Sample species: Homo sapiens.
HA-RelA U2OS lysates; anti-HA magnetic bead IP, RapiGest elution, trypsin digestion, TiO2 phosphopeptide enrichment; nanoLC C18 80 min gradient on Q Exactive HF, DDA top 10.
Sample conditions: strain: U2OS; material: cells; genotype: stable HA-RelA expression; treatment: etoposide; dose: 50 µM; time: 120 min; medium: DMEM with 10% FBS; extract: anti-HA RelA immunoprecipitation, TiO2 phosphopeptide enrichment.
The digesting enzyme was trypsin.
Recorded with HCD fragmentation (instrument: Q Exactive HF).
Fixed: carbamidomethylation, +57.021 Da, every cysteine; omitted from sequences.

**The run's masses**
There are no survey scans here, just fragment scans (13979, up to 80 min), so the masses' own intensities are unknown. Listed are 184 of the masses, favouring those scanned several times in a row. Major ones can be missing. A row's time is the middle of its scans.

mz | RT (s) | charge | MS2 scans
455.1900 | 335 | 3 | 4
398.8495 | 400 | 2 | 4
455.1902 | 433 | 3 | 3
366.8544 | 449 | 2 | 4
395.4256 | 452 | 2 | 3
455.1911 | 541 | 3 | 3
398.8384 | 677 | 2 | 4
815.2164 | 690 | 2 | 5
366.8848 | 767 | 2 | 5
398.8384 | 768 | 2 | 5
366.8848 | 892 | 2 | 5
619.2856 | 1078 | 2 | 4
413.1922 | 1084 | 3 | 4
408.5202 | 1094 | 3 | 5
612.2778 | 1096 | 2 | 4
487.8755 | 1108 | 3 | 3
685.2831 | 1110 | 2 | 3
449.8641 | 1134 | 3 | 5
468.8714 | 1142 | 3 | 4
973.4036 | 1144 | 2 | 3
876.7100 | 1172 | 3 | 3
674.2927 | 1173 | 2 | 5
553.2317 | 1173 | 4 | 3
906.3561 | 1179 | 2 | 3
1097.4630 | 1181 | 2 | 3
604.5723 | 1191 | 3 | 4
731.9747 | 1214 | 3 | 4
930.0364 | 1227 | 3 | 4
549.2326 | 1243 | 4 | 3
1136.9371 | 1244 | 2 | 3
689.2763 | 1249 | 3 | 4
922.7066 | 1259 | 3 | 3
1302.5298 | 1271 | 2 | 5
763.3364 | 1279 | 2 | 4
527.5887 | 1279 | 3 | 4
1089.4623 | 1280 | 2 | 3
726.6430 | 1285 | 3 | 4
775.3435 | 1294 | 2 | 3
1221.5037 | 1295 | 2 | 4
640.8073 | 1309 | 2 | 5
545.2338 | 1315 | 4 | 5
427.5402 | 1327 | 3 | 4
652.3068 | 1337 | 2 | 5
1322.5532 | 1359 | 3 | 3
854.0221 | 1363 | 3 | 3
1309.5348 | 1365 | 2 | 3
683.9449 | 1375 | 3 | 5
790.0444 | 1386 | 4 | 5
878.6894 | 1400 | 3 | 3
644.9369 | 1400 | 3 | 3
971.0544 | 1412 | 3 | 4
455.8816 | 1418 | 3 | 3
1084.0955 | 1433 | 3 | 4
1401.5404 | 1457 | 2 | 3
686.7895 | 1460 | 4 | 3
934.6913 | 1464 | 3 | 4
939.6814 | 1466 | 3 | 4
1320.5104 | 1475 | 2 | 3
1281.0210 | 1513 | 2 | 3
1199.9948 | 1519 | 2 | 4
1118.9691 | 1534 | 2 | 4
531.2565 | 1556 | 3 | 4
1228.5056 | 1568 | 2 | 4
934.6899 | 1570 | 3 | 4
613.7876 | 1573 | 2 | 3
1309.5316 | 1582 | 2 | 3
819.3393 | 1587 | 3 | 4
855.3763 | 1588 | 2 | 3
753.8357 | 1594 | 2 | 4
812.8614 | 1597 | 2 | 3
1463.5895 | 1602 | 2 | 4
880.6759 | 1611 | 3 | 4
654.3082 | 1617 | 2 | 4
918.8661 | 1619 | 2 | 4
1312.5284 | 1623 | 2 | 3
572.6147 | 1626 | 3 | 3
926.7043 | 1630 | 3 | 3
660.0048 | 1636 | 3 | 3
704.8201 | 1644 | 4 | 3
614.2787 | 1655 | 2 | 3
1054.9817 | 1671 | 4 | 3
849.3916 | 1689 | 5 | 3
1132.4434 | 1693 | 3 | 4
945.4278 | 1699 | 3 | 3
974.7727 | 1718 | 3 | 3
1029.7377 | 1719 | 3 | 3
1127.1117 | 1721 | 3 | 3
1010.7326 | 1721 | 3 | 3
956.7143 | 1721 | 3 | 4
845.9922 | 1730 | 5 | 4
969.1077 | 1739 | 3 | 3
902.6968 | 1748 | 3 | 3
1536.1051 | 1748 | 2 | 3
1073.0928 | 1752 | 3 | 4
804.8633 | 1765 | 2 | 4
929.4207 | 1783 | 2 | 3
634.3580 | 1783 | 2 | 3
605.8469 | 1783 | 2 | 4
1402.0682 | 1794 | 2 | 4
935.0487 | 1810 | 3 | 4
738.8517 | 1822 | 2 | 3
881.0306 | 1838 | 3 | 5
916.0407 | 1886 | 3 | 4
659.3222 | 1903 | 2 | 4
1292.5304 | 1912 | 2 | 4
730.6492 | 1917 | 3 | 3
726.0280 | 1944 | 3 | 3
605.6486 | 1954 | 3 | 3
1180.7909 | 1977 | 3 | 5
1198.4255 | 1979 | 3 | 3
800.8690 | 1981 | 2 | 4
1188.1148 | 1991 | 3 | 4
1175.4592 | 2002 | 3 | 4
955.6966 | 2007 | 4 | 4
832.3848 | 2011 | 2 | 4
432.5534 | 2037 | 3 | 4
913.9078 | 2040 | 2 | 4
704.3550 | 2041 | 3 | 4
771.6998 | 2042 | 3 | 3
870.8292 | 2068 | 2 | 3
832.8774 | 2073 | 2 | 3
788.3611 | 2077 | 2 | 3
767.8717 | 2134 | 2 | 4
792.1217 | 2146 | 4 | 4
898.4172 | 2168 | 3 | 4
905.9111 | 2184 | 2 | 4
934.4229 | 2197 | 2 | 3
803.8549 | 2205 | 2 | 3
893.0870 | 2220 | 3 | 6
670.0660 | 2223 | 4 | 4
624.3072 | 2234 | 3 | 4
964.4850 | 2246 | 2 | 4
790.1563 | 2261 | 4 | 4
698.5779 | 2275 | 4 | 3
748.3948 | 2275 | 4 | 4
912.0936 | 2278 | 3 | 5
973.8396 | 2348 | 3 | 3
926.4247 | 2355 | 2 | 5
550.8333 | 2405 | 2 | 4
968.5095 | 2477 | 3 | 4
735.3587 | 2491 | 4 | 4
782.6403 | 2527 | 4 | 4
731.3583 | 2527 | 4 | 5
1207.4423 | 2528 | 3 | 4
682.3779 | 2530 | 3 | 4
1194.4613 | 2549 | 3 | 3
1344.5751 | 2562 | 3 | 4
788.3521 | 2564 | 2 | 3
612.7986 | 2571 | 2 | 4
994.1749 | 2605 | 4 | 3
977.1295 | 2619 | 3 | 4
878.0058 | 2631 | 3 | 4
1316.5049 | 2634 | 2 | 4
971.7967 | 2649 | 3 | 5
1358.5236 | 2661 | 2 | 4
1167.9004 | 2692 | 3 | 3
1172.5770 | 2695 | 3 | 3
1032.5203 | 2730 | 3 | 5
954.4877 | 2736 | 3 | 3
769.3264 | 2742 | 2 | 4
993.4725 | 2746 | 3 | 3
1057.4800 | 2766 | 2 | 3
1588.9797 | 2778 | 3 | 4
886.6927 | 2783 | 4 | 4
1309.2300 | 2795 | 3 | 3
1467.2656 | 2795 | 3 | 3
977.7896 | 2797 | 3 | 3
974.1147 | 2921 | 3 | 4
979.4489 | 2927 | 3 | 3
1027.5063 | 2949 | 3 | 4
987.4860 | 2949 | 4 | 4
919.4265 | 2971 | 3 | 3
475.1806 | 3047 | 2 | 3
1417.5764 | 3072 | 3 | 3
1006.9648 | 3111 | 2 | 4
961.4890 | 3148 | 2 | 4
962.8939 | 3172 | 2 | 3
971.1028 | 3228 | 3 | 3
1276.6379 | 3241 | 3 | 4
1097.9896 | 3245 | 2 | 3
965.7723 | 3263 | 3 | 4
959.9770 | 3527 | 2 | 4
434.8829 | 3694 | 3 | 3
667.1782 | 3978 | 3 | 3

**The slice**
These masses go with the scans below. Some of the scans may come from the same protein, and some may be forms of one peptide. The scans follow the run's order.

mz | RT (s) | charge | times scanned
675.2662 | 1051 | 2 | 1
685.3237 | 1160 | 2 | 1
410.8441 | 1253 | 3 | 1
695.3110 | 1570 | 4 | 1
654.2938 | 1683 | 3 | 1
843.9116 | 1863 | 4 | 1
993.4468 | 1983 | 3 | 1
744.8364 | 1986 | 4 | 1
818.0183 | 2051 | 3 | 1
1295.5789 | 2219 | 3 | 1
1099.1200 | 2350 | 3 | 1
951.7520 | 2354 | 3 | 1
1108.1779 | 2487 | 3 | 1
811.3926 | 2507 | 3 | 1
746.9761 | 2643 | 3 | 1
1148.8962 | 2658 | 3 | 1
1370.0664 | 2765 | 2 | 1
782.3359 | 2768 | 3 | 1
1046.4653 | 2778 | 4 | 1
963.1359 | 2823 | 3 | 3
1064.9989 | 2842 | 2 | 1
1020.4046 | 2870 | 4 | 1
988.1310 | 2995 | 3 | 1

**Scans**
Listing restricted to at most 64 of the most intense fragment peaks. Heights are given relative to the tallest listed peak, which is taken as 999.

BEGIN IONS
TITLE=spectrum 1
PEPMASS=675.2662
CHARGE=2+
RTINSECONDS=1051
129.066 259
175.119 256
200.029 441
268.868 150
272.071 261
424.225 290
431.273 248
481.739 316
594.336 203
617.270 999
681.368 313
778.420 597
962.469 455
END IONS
Ions assigned: 175.119 y1+ | 431.273 y3+ | 594.336 y4+ | 681.368 y5+ | 778.420 y6+ | 424.225 y7-H3PO4++ | 962.469 y8-H3PO4+ | 481.739 y8-H3PO4++ | 272.071 b2-H2O+
What it could be:
1. ECDS(ph)PSYQKR, 0.99

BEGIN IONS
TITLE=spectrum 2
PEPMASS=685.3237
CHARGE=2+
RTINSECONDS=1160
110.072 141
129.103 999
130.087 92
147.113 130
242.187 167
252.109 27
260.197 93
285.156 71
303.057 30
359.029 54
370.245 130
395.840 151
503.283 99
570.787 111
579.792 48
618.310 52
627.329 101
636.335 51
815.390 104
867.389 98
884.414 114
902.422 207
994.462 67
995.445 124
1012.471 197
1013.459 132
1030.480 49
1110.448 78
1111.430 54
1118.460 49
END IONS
Ions assigned: 147.113 y1+ | 260.197 y2+ | 503.283 y4+ | 618.310 y5+ | 242.187 b2+ | 370.245 b3+ | 1110.448 b9+ | 129.103 y1-H2O+ | 130.087 y1-NH3+ | 815.390 y7-H3PO4+ | 902.422 y8-H3PO4+ | 1030.480 y9-H3PO4+ | 1111.430 y9-NH3+ | 579.792 y10-H3PO4++ | 1012.471 b9-H3PO4+ | 636.335 precursor-H3PO4++
What it could be:
1. IKQSS(ph)QDNELK, 0.85
2. IKQS(ph)SQDNELK, 0.10
The fragments leave the site open.

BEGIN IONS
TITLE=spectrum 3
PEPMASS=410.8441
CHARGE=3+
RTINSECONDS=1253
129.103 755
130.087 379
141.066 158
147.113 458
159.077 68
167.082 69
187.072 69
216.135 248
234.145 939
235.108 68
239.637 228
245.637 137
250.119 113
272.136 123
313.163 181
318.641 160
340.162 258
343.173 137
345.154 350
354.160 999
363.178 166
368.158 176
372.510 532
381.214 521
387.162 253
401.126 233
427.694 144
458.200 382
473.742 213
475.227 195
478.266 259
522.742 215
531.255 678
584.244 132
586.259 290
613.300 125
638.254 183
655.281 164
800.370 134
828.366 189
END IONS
Ions assigned: 147.113 y1+ | 234.145 y2+ | 381.214 y3+ | 478.266 y4+ | 239.637 y4++ | 387.162 y6++ | 187.072 b2+ | 343.173 b3+ | 458.200 b4+ | 586.259 b5+ | 129.103 y1-H2O+ | 130.087 y1-NH3+ | 216.135 y2-H2O+ | 473.742 y8-H3PO4++ | 531.255 y9-H3PO4++ | 655.281 b6-H3PO4+ | 159.077 a2+ | 235.108 int FS | 272.136 int DR
What it could be:
1. ADRDQS(ph)PFSK, 0.99

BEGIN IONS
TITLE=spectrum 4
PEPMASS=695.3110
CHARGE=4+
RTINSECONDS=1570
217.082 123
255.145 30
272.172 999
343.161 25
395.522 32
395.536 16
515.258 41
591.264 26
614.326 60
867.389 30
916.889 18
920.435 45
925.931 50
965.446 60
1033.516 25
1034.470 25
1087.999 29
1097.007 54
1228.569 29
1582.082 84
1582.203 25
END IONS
Ions assigned: 272.172 y2+ | 515.258 y5+ | 614.326 y6+ | 217.082 b2+ | 255.145 y2-NH3+ | 591.264 b11-H3PO4++ | 343.161 int VGAD
What it could be:
1. SESGTDLREHS(ph)PSESEKEVVGADPR, 0.40
2. SES(ph)GTDLREHSPSESEKEVVGADPR, 0.10
3. SESGT(ph)DLREHSPSESEKEVVGADPR, 0.05
The fragments leave the site open.

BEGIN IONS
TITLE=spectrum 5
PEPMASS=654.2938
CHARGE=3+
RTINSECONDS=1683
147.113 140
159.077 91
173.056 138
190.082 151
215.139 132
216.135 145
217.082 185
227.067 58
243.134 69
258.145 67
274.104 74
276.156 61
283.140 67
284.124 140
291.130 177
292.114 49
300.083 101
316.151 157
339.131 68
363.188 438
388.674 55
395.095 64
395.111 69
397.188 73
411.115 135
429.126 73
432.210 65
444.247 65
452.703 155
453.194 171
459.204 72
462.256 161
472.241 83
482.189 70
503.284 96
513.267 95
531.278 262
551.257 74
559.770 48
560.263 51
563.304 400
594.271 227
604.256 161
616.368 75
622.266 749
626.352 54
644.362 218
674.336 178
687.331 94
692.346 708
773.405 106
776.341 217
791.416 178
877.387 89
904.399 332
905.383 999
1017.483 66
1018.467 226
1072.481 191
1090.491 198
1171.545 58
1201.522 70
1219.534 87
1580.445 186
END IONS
Ions assigned: 147.113 y1+ | 276.156 y2+ | 363.188 y3+ | 462.256 y4+ | 563.304 y5+ | 692.346 y6+ | 791.416 y7+ | 216.135 b2+ | 432.210 b4+ | 531.278 b5+ | 644.362 b6+ | 773.405 b7+ | 258.145 y2-H2O+ | 444.247 y4-H2O+ | 674.336 y6-H2O+ | 1090.491 y10-H3PO4+ | 1219.534 y11-H3PO4+ | 513.267 b5-H2O+ | 626.352 b6-H2O+ | 1072.481 b10-H3PO4+ | 1171.545 b11-H3PO4+ | 503.284 a5+ | 616.368 a6+ | 316.151 int SEV
What it could be:
1. SKSEVIEDS(ph)DVETVSEK, 0.99

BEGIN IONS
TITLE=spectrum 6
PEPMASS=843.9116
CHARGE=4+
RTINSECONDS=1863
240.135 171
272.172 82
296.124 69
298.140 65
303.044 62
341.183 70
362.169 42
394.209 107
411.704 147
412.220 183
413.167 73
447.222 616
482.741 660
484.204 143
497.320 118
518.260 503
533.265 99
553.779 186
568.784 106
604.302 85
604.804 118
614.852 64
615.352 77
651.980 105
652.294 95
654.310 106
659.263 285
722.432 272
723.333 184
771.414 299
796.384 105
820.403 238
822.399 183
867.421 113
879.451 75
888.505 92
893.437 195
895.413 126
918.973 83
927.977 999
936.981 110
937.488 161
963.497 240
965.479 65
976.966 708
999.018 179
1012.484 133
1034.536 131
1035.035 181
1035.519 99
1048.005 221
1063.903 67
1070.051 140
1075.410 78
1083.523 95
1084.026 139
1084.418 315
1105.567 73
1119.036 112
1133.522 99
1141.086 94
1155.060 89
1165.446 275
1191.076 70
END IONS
Ions assigned: 272.172 y2+ | 497.320 y4+ | 722.432 y6+ | 820.403 y14++ | 976.966 y17++ | 1012.484 y18++ | 1048.005 y19++ | 1083.523 y20++ | 1119.036 y21++ | 341.183 b4+ | 412.220 b5+ | 895.413 b10+ | 888.505 y8-H3PO4+ | 614.852 y11-H3PO4++ | 771.414 y14-H3PO4++ | 879.451 y16-H3PO4++ | 927.977 y17-H3PO4++ | 963.497 y18-H3PO4++ | 999.018 y19-H3PO4++ | 1034.536 y20-H3PO4++ | 1070.051 y21-H3PO4++ | 1105.567 y22-H3PO4++ | 1141.086 y23-H3PO4++ | 394.209 b5-H2O+ | 867.421 a10+ | 240.135 int APA | 298.140 int PAE | 413.167 int PAED | 484.204 int PAEDA | 615.352 y11-H3PO4++ isotope | 1035.035 y20-H3PO4++ isotope | 1084.026 y20++ isotope
What it could be:
1. TAPAAPAEDAVAAAAAAPSEPSEPSRPS(ph)PQPKPR, 0.90
2. TAPAAPAEDAVAAAAAAPSEPSEPS(ph)RPSPQPKPR, 0.05
The fragments leave the site open.

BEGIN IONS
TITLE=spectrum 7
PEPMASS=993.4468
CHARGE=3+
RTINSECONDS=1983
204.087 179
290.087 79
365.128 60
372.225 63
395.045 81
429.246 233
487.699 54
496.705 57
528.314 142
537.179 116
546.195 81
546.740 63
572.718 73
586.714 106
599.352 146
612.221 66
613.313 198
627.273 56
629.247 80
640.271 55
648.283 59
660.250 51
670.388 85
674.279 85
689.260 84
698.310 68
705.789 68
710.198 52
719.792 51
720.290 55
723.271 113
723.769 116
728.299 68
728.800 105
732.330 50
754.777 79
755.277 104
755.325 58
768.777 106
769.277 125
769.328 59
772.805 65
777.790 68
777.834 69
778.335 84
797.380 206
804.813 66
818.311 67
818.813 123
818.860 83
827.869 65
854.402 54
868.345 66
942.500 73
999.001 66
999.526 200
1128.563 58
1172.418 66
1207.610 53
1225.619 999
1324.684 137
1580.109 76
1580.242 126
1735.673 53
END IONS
Ions assigned: 372.225 y3+ | 429.246 y4+ | 528.314 y5+ | 599.352 y6+ | 670.388 y7+ | 942.500 y10+ | 999.526 y11+ | 1128.563 y12+ | 1225.619 y13+ | 613.313 y13++ | 1324.684 y14+ | 1207.610 y13-H2O+ | 629.247 b5-H3PO4+ | 710.198 b5-NH3+ | 496.705 b8-H3PO4++ | 537.179 b8-NH3++ | 1172.418 b9-NH3+ | 586.714 b9-NH3++ | 660.250 b10-NH3++ | 648.283 b11-H3PO4++ | 728.299 b12-H3PO4++ | 768.777 b12-NH3++ | 777.834 b13-H3PO4++ | 818.311 b13-NH3++ | 365.128 int FGC | 728.800 b12-H3PO4++ isotope | 769.277 b12-NH3++ isotope | 778.335 b13-H3PO4++ isotope | 818.813 b13-NH3++ isotope
What it could be:
1. QDCRS(ph)PHEVFGCVVPEGGSQAAVGPQK selected as M+2, 0.99

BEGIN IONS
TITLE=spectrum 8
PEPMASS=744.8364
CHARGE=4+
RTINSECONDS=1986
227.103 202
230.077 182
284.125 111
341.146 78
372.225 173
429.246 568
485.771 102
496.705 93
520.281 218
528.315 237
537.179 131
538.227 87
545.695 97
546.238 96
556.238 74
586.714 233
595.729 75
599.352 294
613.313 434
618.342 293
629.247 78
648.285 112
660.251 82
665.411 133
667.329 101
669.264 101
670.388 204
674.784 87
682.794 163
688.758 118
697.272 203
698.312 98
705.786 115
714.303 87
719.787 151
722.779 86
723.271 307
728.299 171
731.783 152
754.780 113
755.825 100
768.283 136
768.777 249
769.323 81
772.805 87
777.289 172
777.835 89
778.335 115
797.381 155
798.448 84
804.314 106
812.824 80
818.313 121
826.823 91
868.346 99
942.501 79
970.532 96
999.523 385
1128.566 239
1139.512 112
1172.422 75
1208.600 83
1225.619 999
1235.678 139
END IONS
Ions assigned: 372.225 y3+ | 429.246 y4+ | 528.315 y5+ | 599.352 y6+ | 670.388 y7+ | 798.448 y8+ | 942.501 y10+ | 999.523 y11+ | 1128.566 y12+ | 1225.619 y13+ | 613.313 y13++ | 545.695 b8++ | 697.272 b11++ | 777.289 b12++ | 826.823 b13++ | 1208.600 y13-NH3+ | 629.247 b5-H3PO4+ | 496.705 b8-H3PO4++ | 537.179 b8-NH3++ | 1172.422 b9-NH3+ | 546.238 b9-H3PO4++ | 586.714 b9-NH3++ | 660.251 b10-NH3++ | 648.285 b11-H3PO4++ | 688.758 b11-NH3++ | 728.299 b12-H3PO4++ | 768.283 b12-H2O++ | 768.777 b12-NH3++ | 777.835 b13-H3PO4++ | 818.313 b13-NH3++ | 227.103 int PE | 284.125 int PEG | 341.146 int PEGG | 556.238 int PEGGSQ | 778.335 b13-H3PO4++ isotope
What it could be:
1. QDCRS(ph)PHEVFGCVVPEGGSQAAVGPQK, 0.99

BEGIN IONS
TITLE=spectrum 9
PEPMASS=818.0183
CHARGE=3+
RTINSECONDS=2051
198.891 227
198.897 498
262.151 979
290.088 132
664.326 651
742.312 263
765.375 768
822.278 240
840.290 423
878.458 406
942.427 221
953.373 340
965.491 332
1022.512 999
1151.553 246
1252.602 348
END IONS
Ions assigned: 262.151 y2+ | 664.326 y6+ | 765.375 y7+ | 878.458 y8+ | 965.491 y9+ | 1022.512 y10+ | 1151.553 y11+ | 1252.602 y12+ | 840.290 b7+ | 953.373 b8+ | 742.312 b7-H3PO4+ | 822.278 b7-H2O+ | 942.427 b9-H3PO4+
What it could be:
1. RNS(ph)EGSELSCTEGSLTSSLDSR, 0.80
2. RNSEGS(ph)ELSCTEGSLTSSLDSR, 0.15
The fragments leave the site open.

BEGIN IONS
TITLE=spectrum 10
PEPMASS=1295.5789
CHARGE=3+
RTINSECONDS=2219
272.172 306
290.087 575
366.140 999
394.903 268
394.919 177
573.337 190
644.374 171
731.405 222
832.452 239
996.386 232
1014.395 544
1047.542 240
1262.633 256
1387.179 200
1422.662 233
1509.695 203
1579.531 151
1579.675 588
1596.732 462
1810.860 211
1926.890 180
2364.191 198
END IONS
Ions assigned: 272.172 y2+ | 573.337 y5+ | 644.374 y6+ | 731.405 y7+ | 832.452 y8+ | 1047.542 y10+ | 1262.633 y12+ | 1422.662 y13+ | 1509.695 y14+ | 1596.732 y15+ | 1810.860 y17+ | 1014.395 b10-H2O+
What it could be:
1. GSVSHSECSTPPQS(ph)PLNIDTLSSCSQSQTSASTLPR selected as M+1, 0.25
2. GSVSHSECST(ph)PPQSPLNIDTLSSCSQSQTSASTLPR selected as M+1, 0.15
3. GSVSHS(ph)ECSTPPQSPLNIDTLSSCSQSQTSASTLPR selected as M+1, 0.10
4. GSVS(ph)HSECSTPPQSPLNIDTLSSCSQSQTSASTLPR selected as M+1, 0.10
The fragments leave the site open.

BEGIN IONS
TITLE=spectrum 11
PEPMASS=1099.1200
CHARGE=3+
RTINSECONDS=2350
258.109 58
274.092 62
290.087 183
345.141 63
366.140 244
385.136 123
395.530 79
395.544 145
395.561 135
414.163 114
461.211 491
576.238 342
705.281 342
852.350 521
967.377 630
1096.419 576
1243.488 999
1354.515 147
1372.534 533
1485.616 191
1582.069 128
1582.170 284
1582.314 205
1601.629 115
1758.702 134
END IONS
Ions assigned: 461.211 y4+ | 576.238 y5+ | 705.281 y6+ | 852.350 y7+ | 967.377 y8+ | 1096.419 y9+ | 1243.488 y10+ | 1372.534 y11+ | 1485.616 y12+ | 1758.702 y15+ | 1354.515 y11-H2O+ | 258.109 b3-H2O+ | 345.141 b4-H2O+
What it could be:
1. SSTSSSSSDNQGPSVEGTDLEFEDFEDNGDR, 0.90

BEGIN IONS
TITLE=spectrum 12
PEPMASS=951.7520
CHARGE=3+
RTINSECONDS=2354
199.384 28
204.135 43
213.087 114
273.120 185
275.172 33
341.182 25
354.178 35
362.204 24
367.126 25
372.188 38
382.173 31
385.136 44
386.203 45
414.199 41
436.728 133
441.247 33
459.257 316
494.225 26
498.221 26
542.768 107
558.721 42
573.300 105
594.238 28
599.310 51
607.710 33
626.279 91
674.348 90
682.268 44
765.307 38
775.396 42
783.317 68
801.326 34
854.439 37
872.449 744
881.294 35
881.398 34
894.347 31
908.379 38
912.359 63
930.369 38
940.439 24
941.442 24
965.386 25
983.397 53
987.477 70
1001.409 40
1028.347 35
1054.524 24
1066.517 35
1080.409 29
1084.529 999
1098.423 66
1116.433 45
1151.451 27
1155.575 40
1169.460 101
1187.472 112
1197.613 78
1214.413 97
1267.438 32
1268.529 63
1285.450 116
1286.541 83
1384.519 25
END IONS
Ions assigned: 204.135 y2+ | 275.172 y3+ | 362.204 y4+ | 459.257 y5+ | 573.300 y6+ | 674.348 y7+ | 775.396 y8+ | 872.449 y9+ | 436.728 y9++ | 987.477 y10+ | 1084.529 y11+ | 542.768 y11++ | 1197.613 y12+ | 599.310 y12++ | 1028.347 b9+ | 1214.413 b11+ | 1285.450 b12+ | 1384.519 b13+ | 441.247 y5-H2O+ | 854.439 y9-H2O+ | 1066.517 y11-H2O+ | 385.136 b4-H3PO4+ | 498.221 b5-H3PO4+ | 801.326 b8-H3PO4+ | 881.294 b8-H2O+ | 930.369 b9-H3PO4+ | 1001.409 b10-H3PO4+ | 1116.433 b11-H3PO4+ | 1187.472 b12-H3PO4+ | 1267.438 b12-H2O+ | 1286.541 b13-H3PO4+ | 213.087 int PD | 273.120 int SGQ | 372.188 int VSGQ | 386.203 int SGQL | 414.199 int PTTN | 626.279 int PDPTTN
What it could be:
1. EEGS(ph)LSDTEADAVSGQLPDPTTNPSAGK, 0.45
2. EEGSLS(ph)DTEADAVSGQLPDPTTNPSAGK, 0.45
3. EEGSLSDT(ph)EADAVSGQLPDPTTNPSAGK, 0.05
The fragments leave the site open.

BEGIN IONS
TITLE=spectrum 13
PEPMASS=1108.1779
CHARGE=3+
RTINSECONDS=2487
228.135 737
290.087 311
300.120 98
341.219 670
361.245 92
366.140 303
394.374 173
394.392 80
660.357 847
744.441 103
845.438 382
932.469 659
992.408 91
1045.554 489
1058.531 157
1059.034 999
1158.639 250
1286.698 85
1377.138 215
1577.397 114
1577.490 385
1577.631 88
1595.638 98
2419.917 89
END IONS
Ions assigned: 361.245 y3+ | 660.357 y6+ | 845.438 y8+ | 932.469 y9+ | 1045.554 y10+ | 1158.639 y11+ | 1286.698 y12+ | 228.135 b2+ | 341.219 b3+ | 300.120 int PSD
What it could be:
1. NIIMPEEEHQQNS(ph)EEFQIISGQPSDTLK selected as M+1, 0.55
2. NIIMPEEEHQQN(deam)S(ph)EEFQIISGQPSDTLK, 0.25
3. NIIMPEEEHQ(deam)QNS(ph)EEFQIISGQPSDTLK, 0.05
4. NIIMPEEEHQQ(deam)NS(ph)EEFQIISGQPSDTLK, 0.05
The 1 Da shift has two readings: isotope or deamidation.

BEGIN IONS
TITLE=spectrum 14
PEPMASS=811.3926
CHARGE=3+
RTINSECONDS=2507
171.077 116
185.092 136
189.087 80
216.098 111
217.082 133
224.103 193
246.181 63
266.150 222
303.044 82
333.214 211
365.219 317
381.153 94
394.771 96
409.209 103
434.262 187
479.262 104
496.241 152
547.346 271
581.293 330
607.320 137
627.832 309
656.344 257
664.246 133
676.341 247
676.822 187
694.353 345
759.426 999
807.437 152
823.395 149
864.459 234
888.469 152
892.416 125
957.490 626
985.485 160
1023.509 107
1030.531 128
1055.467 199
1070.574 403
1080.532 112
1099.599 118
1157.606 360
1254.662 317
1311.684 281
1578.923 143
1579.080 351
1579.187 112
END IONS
Ions assigned: 246.181 y2+ | 333.214 y3+ | 434.262 y4+ | 547.346 y5+ | 759.426 y7+ | 888.469 y8+ | 1055.467 y9+ | 676.822 y12++ | 217.082 b2+ | 581.293 b6+ | 823.395 b9+ | 1023.509 b11+ | 1080.532 b12+ | 957.490 y9-H3PO4+ | 1070.574 y10-H3PO4+ | 1157.606 y11-H3PO4+ | 1254.662 y12-H3PO4+ | 627.832 y12-H3PO4++ | 1311.684 y13-H3PO4+ | 656.344 y13-H3PO4++ | 892.416 b10-H2O+ | 189.087 a2+ | 185.092 int PS | 216.098 int GAS | 266.150 int PPA | 365.219 int PPAV | 479.262 int PPAVN
What it could be:
1. TDPPAVNGASLGPSIS(ph)EPDLTSVK, 0.99

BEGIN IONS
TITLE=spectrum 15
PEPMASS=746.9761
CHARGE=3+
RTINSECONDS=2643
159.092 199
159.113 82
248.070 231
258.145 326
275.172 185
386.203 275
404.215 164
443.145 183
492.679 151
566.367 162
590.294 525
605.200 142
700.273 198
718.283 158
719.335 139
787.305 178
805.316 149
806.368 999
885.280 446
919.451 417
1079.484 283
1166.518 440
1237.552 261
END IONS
Ions assigned: 275.172 y2+ | 404.215 y3+ | 590.294 y4+ | 719.335 y5+ | 806.368 y6+ | 919.451 y7+ | 1079.484 y8+ | 1166.518 y9+ | 1237.552 y10+ | 258.145 y2-NH3+ | 386.203 y3-H2O+ | 605.200 b6-H3PO4+ | 718.283 b7-H3PO4+ | 805.316 b8-H3PO4+ | 885.280 b8-H2O+ | 248.070 int SC | 159.092 immonium W
What it could be:
1. SNSCS(ph)SISVASCISEWEQK, 0.25
2. S(ph)NSCSSISVASCISEWEQK, 0.25
3. SNS(ph)CSSISVASCISEWEQK, 0.25
4. SNSCSS(ph)ISVASCISEWEQK, 0.20
The fragments leave the site open.

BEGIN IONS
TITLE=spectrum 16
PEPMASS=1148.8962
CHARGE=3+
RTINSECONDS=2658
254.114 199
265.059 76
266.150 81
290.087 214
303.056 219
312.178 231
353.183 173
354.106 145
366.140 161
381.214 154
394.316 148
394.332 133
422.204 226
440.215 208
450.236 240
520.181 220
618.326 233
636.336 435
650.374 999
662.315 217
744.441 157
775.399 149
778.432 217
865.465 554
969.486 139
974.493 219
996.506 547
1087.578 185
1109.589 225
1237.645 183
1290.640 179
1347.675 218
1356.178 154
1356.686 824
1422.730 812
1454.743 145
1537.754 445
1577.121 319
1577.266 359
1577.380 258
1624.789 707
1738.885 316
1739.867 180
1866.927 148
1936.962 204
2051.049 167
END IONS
Ions assigned: 312.178 y2+ | 650.374 y5+ | 778.432 y6+ | 865.465 y7+ | 996.506 y8+ | 1109.589 y9+ | 1237.645 y10+ | 1422.730 y12+ | 1537.754 y13+ | 1624.789 y14+ | 1936.962 y17+ | 1356.178 y24++ | 354.106 b3+ | 353.183 b4-H3PO4+ | 440.215 b5-H3PO4+ | 520.181 b5-H2O+ | 636.336 b7-H3PO4+ | 381.214 int PSPV | 662.315 int PLSSNY
What it could be:
1. S(ph)VSPSPVPLSSNYIAQISN(deam)GQQLMSQPQLHR, 0.90

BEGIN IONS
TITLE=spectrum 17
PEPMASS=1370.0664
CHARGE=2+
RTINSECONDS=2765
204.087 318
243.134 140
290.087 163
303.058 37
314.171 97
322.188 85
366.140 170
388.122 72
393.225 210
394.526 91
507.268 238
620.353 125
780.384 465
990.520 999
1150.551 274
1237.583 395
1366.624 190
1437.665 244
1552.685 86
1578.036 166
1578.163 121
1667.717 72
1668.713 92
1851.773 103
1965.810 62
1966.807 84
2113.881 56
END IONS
Ions assigned: 322.188 y2+ | 393.225 y3+ | 507.268 y4+ | 620.353 y5+ | 780.384 y6+ | 990.520 y8+ | 1150.551 y9+ | 1237.583 y10+ | 1366.624 y11+ | 1437.665 y12+ | 1552.685 y13+ | 1667.717 y14+ | 243.134 b2+ | 314.171 b3+ | 1851.773 y16-H3PO4+ | 1965.810 y17-H3PO4+ | 1668.713 y14+ isotope | 1966.807 y17-H3PO4+ isotope
What it could be:
1. LEAAGSFNS(ph)DDDAESCPICLNAFR, 0.90
2. LEAAGS(ph)FNSDDDAESCPICLNAFR, 0.05
The fragments leave the site open.

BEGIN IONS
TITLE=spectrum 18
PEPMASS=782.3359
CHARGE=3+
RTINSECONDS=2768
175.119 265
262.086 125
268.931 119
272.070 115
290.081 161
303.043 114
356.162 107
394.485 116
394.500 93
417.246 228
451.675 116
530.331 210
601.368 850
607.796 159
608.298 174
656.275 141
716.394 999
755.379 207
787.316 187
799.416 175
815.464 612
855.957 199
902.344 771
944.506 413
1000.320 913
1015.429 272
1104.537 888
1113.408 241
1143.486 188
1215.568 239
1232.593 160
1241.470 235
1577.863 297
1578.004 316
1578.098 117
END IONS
Ions assigned: 175.119 y1+ | 417.246 y3+ | 530.331 y4+ | 601.368 y5+ | 716.394 y6+ | 815.464 y7+ | 944.506 y8+ | 1104.537 y9+ | 1232.593 y10+ | 1000.320 b8+ | 1113.408 b9+ | 1241.470 b10+ | 1215.568 y10-NH3+ | 607.796 y10-H2O++ | 656.275 b6-H3PO4+ | 787.316 b7-H3PO4+ | 902.344 b8-H3PO4+ | 451.675 b8-H3PO4++ | 1015.429 b9-H3PO4+ | 1143.486 b10-H3PO4+ | 262.086 int CE-CO | 272.070 int CE-H2O | 290.081 int CE | 608.298 y10-H2O++ isotope
What it could be:
1. S(ph)NDRNSMDIQCEVDALLER, 0.55
2. SNDRNS(ph)MDIQCEVDALLER, 0.40
The fragments leave the site open.

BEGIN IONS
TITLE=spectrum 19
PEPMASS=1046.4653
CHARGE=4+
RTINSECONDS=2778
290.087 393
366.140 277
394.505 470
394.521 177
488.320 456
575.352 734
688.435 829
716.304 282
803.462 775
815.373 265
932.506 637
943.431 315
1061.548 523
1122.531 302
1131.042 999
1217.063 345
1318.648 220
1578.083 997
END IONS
Ions assigned: 488.320 y4+ | 575.352 y5+ | 688.435 y6+ | 803.462 y7+ | 932.506 y8+ | 1061.548 y9+ | 1318.648 y11+ | 1131.042 y19++ | 1217.063 y21++ | 1122.531 y19-NH3++ | 716.304 int PSDRME
What it could be:
1. LT(ph)PLPEDNSMNVDQDGDPSDRMEVQEQEEDISSLIR selected as M+1, 0.50
2. LTPLPEDNS(ph)MNVDQDGDPSDRMEVQEQEEDISSLIR selected as M+1, 0.30
The fragments leave the site open.

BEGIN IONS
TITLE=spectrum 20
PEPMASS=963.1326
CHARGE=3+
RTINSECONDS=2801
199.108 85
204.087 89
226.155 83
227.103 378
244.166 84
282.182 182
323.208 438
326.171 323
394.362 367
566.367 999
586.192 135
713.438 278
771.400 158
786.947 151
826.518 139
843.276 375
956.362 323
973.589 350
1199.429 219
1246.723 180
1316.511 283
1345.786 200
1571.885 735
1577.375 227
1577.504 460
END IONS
Ions assigned: 244.166 y2+ | 566.367 y5+ | 713.438 y6+ | 826.518 y7+ | 973.589 y8+ | 1246.723 y11+ | 1345.786 y12+ | 1571.885 y14+ | 226.155 y2-H2O+ | 199.108 int PE-CO | 227.103 int PE | 323.208 int PPK | 326.171 int VPE
What it could be:
1. CGCKPCICT(ph)VPEVSSVFIFPPKPK, 0.90

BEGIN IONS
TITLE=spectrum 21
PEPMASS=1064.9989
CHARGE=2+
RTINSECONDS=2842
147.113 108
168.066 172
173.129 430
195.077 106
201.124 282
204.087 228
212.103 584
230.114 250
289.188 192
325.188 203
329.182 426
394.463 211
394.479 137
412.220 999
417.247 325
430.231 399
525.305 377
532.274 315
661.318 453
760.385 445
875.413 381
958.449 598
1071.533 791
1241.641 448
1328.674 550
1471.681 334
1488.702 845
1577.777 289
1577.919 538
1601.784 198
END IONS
Ions assigned: 147.113 y1+ | 289.188 y3+ | 417.247 y4+ | 532.274 y5+ | 661.318 y6+ | 760.385 y7+ | 875.413 y8+ | 201.124 b2+ | 329.182 b3+ | 430.231 b4+ | 958.449 y9-H3PO4+ | 1071.533 y10-H3PO4+ | 1241.641 y12-H3PO4+ | 1328.674 y13-H3PO4+ | 1488.702 y14-H3PO4+ | 1601.784 y15-H3PO4+ | 412.220 b4-H2O+ | 525.305 b5-H2O+ | 173.129 a2+ | 212.103 int QT-H2O | 230.114 int QT
What it could be:
1. SIQTICSGLLT(ph)DVEDQAAK, 0.99

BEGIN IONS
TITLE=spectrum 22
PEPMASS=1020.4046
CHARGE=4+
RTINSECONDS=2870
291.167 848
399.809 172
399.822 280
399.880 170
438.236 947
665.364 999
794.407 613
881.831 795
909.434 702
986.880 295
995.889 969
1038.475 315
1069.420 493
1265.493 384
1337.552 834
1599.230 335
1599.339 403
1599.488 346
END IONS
Ions assigned: 291.167 y3+ | 438.236 y4+ | 665.364 y7+ | 794.407 y8+ | 909.434 y9+ | 1038.475 y10+ | 881.831 b14++ | 995.889 b16++ | 1069.420 b17++ | 1337.552 y13-H3PO4+ | 986.880 b16-H2O++
What it could be:
1. EEERKDDNDEEEEDIDFFEDIDS(ph)DEDEGGLFGSK selected as M+2, 0.90

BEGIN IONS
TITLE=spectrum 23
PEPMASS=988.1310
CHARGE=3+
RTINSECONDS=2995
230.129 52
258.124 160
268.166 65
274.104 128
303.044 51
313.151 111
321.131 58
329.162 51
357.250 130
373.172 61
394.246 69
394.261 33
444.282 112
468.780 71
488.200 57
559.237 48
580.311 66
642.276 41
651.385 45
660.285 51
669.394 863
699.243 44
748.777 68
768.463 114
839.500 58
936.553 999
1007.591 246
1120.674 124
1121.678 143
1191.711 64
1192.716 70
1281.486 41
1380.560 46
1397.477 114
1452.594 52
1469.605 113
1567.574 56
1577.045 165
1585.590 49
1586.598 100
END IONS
Ions assigned: 357.250 y3+ | 444.282 y4+ | 669.394 y6+ | 768.463 y7+ | 839.500 y8+ | 936.553 y9+ | 468.780 y9++ | 1007.591 y10+ | 1120.674 y11+ | 1191.711 y12+ | 274.104 b3+ | 373.172 b4+ | 488.200 b5+ | 559.237 b6+ | 660.285 b7+ | 1585.590 b15+ | 651.385 y6-H2O+ | 642.276 b7-H2O+ | 1397.477 b13-H2O+ | 1567.574 b15-H2O+ | 230.129 int AW-CO | 258.124 int AW | 268.166 int PAV | 313.151 int PQS | 329.162 int AWA | 580.311 int PAVPQS | 1121.678 y11+ isotope | 1192.716 y12+ isotope
What it could be:
1. SGEVDATSDQEES(ph)VAWALAPAVPQSPLK, 0.55
2. SGEVDATS(ph)DQEESVAWALAPAVPQSPLK, 0.40
The fragments leave the site open.

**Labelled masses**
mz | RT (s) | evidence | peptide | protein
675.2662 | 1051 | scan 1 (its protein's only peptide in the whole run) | ECDS(ph)PSYQKR | CT45A1 (or a close relative) (rests on one peptide)
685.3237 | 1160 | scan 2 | IKQSS(ph)QDNELK (site uncertain) | PPIG
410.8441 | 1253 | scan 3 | ADRDQS(ph)PFSK | PPIG
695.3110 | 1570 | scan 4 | SESGTDLREHS(ph)PSESEKEVVGADPR (only a guess) | NFX1, if the peptide is right
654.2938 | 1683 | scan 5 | SKSEVIEDS(ph)DVETVSEK | ESCO2
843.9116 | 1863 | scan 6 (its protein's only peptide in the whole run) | TAPAAPAEDAVAAAAAAPSEPSEPSRPS(ph)PQPKPR (site uncertain) | PHLDA2 (rests on one peptide)
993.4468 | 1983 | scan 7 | QDCRS(ph)PHEVFGCVVPEGGSQAAVGPQK selected as M+2 | EZHIP
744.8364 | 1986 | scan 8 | QDCRS(ph)PHEVFGCVVPEGGSQAAVGPQK | EZHIP
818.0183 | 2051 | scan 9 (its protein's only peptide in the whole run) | RNS(ph)EGSELSCTEGSLTSSLDSR (site uncertain) | ARHGAP21 (rests on one peptide)
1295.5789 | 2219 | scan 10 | GSVSHSECSTPPQS(ph)PLNIDTLSSCSQSQTSASTLPR selected as M+1 (only a guess) | DLG5, if the peptide is right
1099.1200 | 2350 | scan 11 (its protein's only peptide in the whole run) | SSTSSSSSDNQGPSVEGTDLEFEDFEDNGDR | AMBRA1 (rests on one peptide)
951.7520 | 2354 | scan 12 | EEGS(ph)LSDTEADAVSGQLPDPTTNPSAGK (site uncertain) | LRRC47
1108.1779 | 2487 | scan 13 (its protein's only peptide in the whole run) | NIIMPEEEHQQNS(ph)EEFQIISGQPSDTLK selected as M+1 (uncertain) | ZNF407 (rests on one peptide)
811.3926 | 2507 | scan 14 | TDPPAVNGASLGPSIS(ph)EPDLTSVK | PTPN14
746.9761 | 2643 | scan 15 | SNSCS(ph)SISVASCISEWEQK (site uncertain) | KIF23
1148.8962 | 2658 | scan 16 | S(ph)VSPSPVPLSSNYIAQISN(deam)GQQLMSQPQLHR | KIF23
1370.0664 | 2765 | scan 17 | LEAAGSFNS(ph)DDDAESCPICLNAFR (site uncertain) | PHRF1
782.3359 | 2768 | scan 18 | S(ph)NDRNSMDIQCEVDALLER (site uncertain) | KIF23
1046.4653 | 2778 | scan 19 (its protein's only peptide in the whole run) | LT(ph)PLPEDNSMNVDQDGDPSDRMEVQEQEEDISSLIR selected as M+1 (site uncertain) | PRKDC (rests on one peptide)
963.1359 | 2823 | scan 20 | CGCKPCICT(ph)VPEVSSVFIFPPKPK | -
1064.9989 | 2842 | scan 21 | SIQTICSGLLT(ph)DVEDQAAK | RSBN1L
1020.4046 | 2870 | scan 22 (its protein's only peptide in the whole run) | EEERKDDNDEEEEDIDFFEDIDS(ph)DEDEGGLFGSK selected as M+2 | MPHOSPH10 (rests on one peptide)
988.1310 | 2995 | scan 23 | SGEVDATSDQEES(ph)VAWALAPAVPQSPLK (site uncertain) | HJURP

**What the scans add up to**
- Scans 2 and 3: 2 peptides of Peptidyl-prolyl cis-trans isomerase G (PPIG, Q13427). These scans cover residues 682-702 of its 754 residues.
- Scans 15, 16 and 18: 3 peptides of Kinesin-like protein KIF23 (KIF23, Q02241). These scans cover residues 155-173, 682-712 and 714-732 of its 960 residues.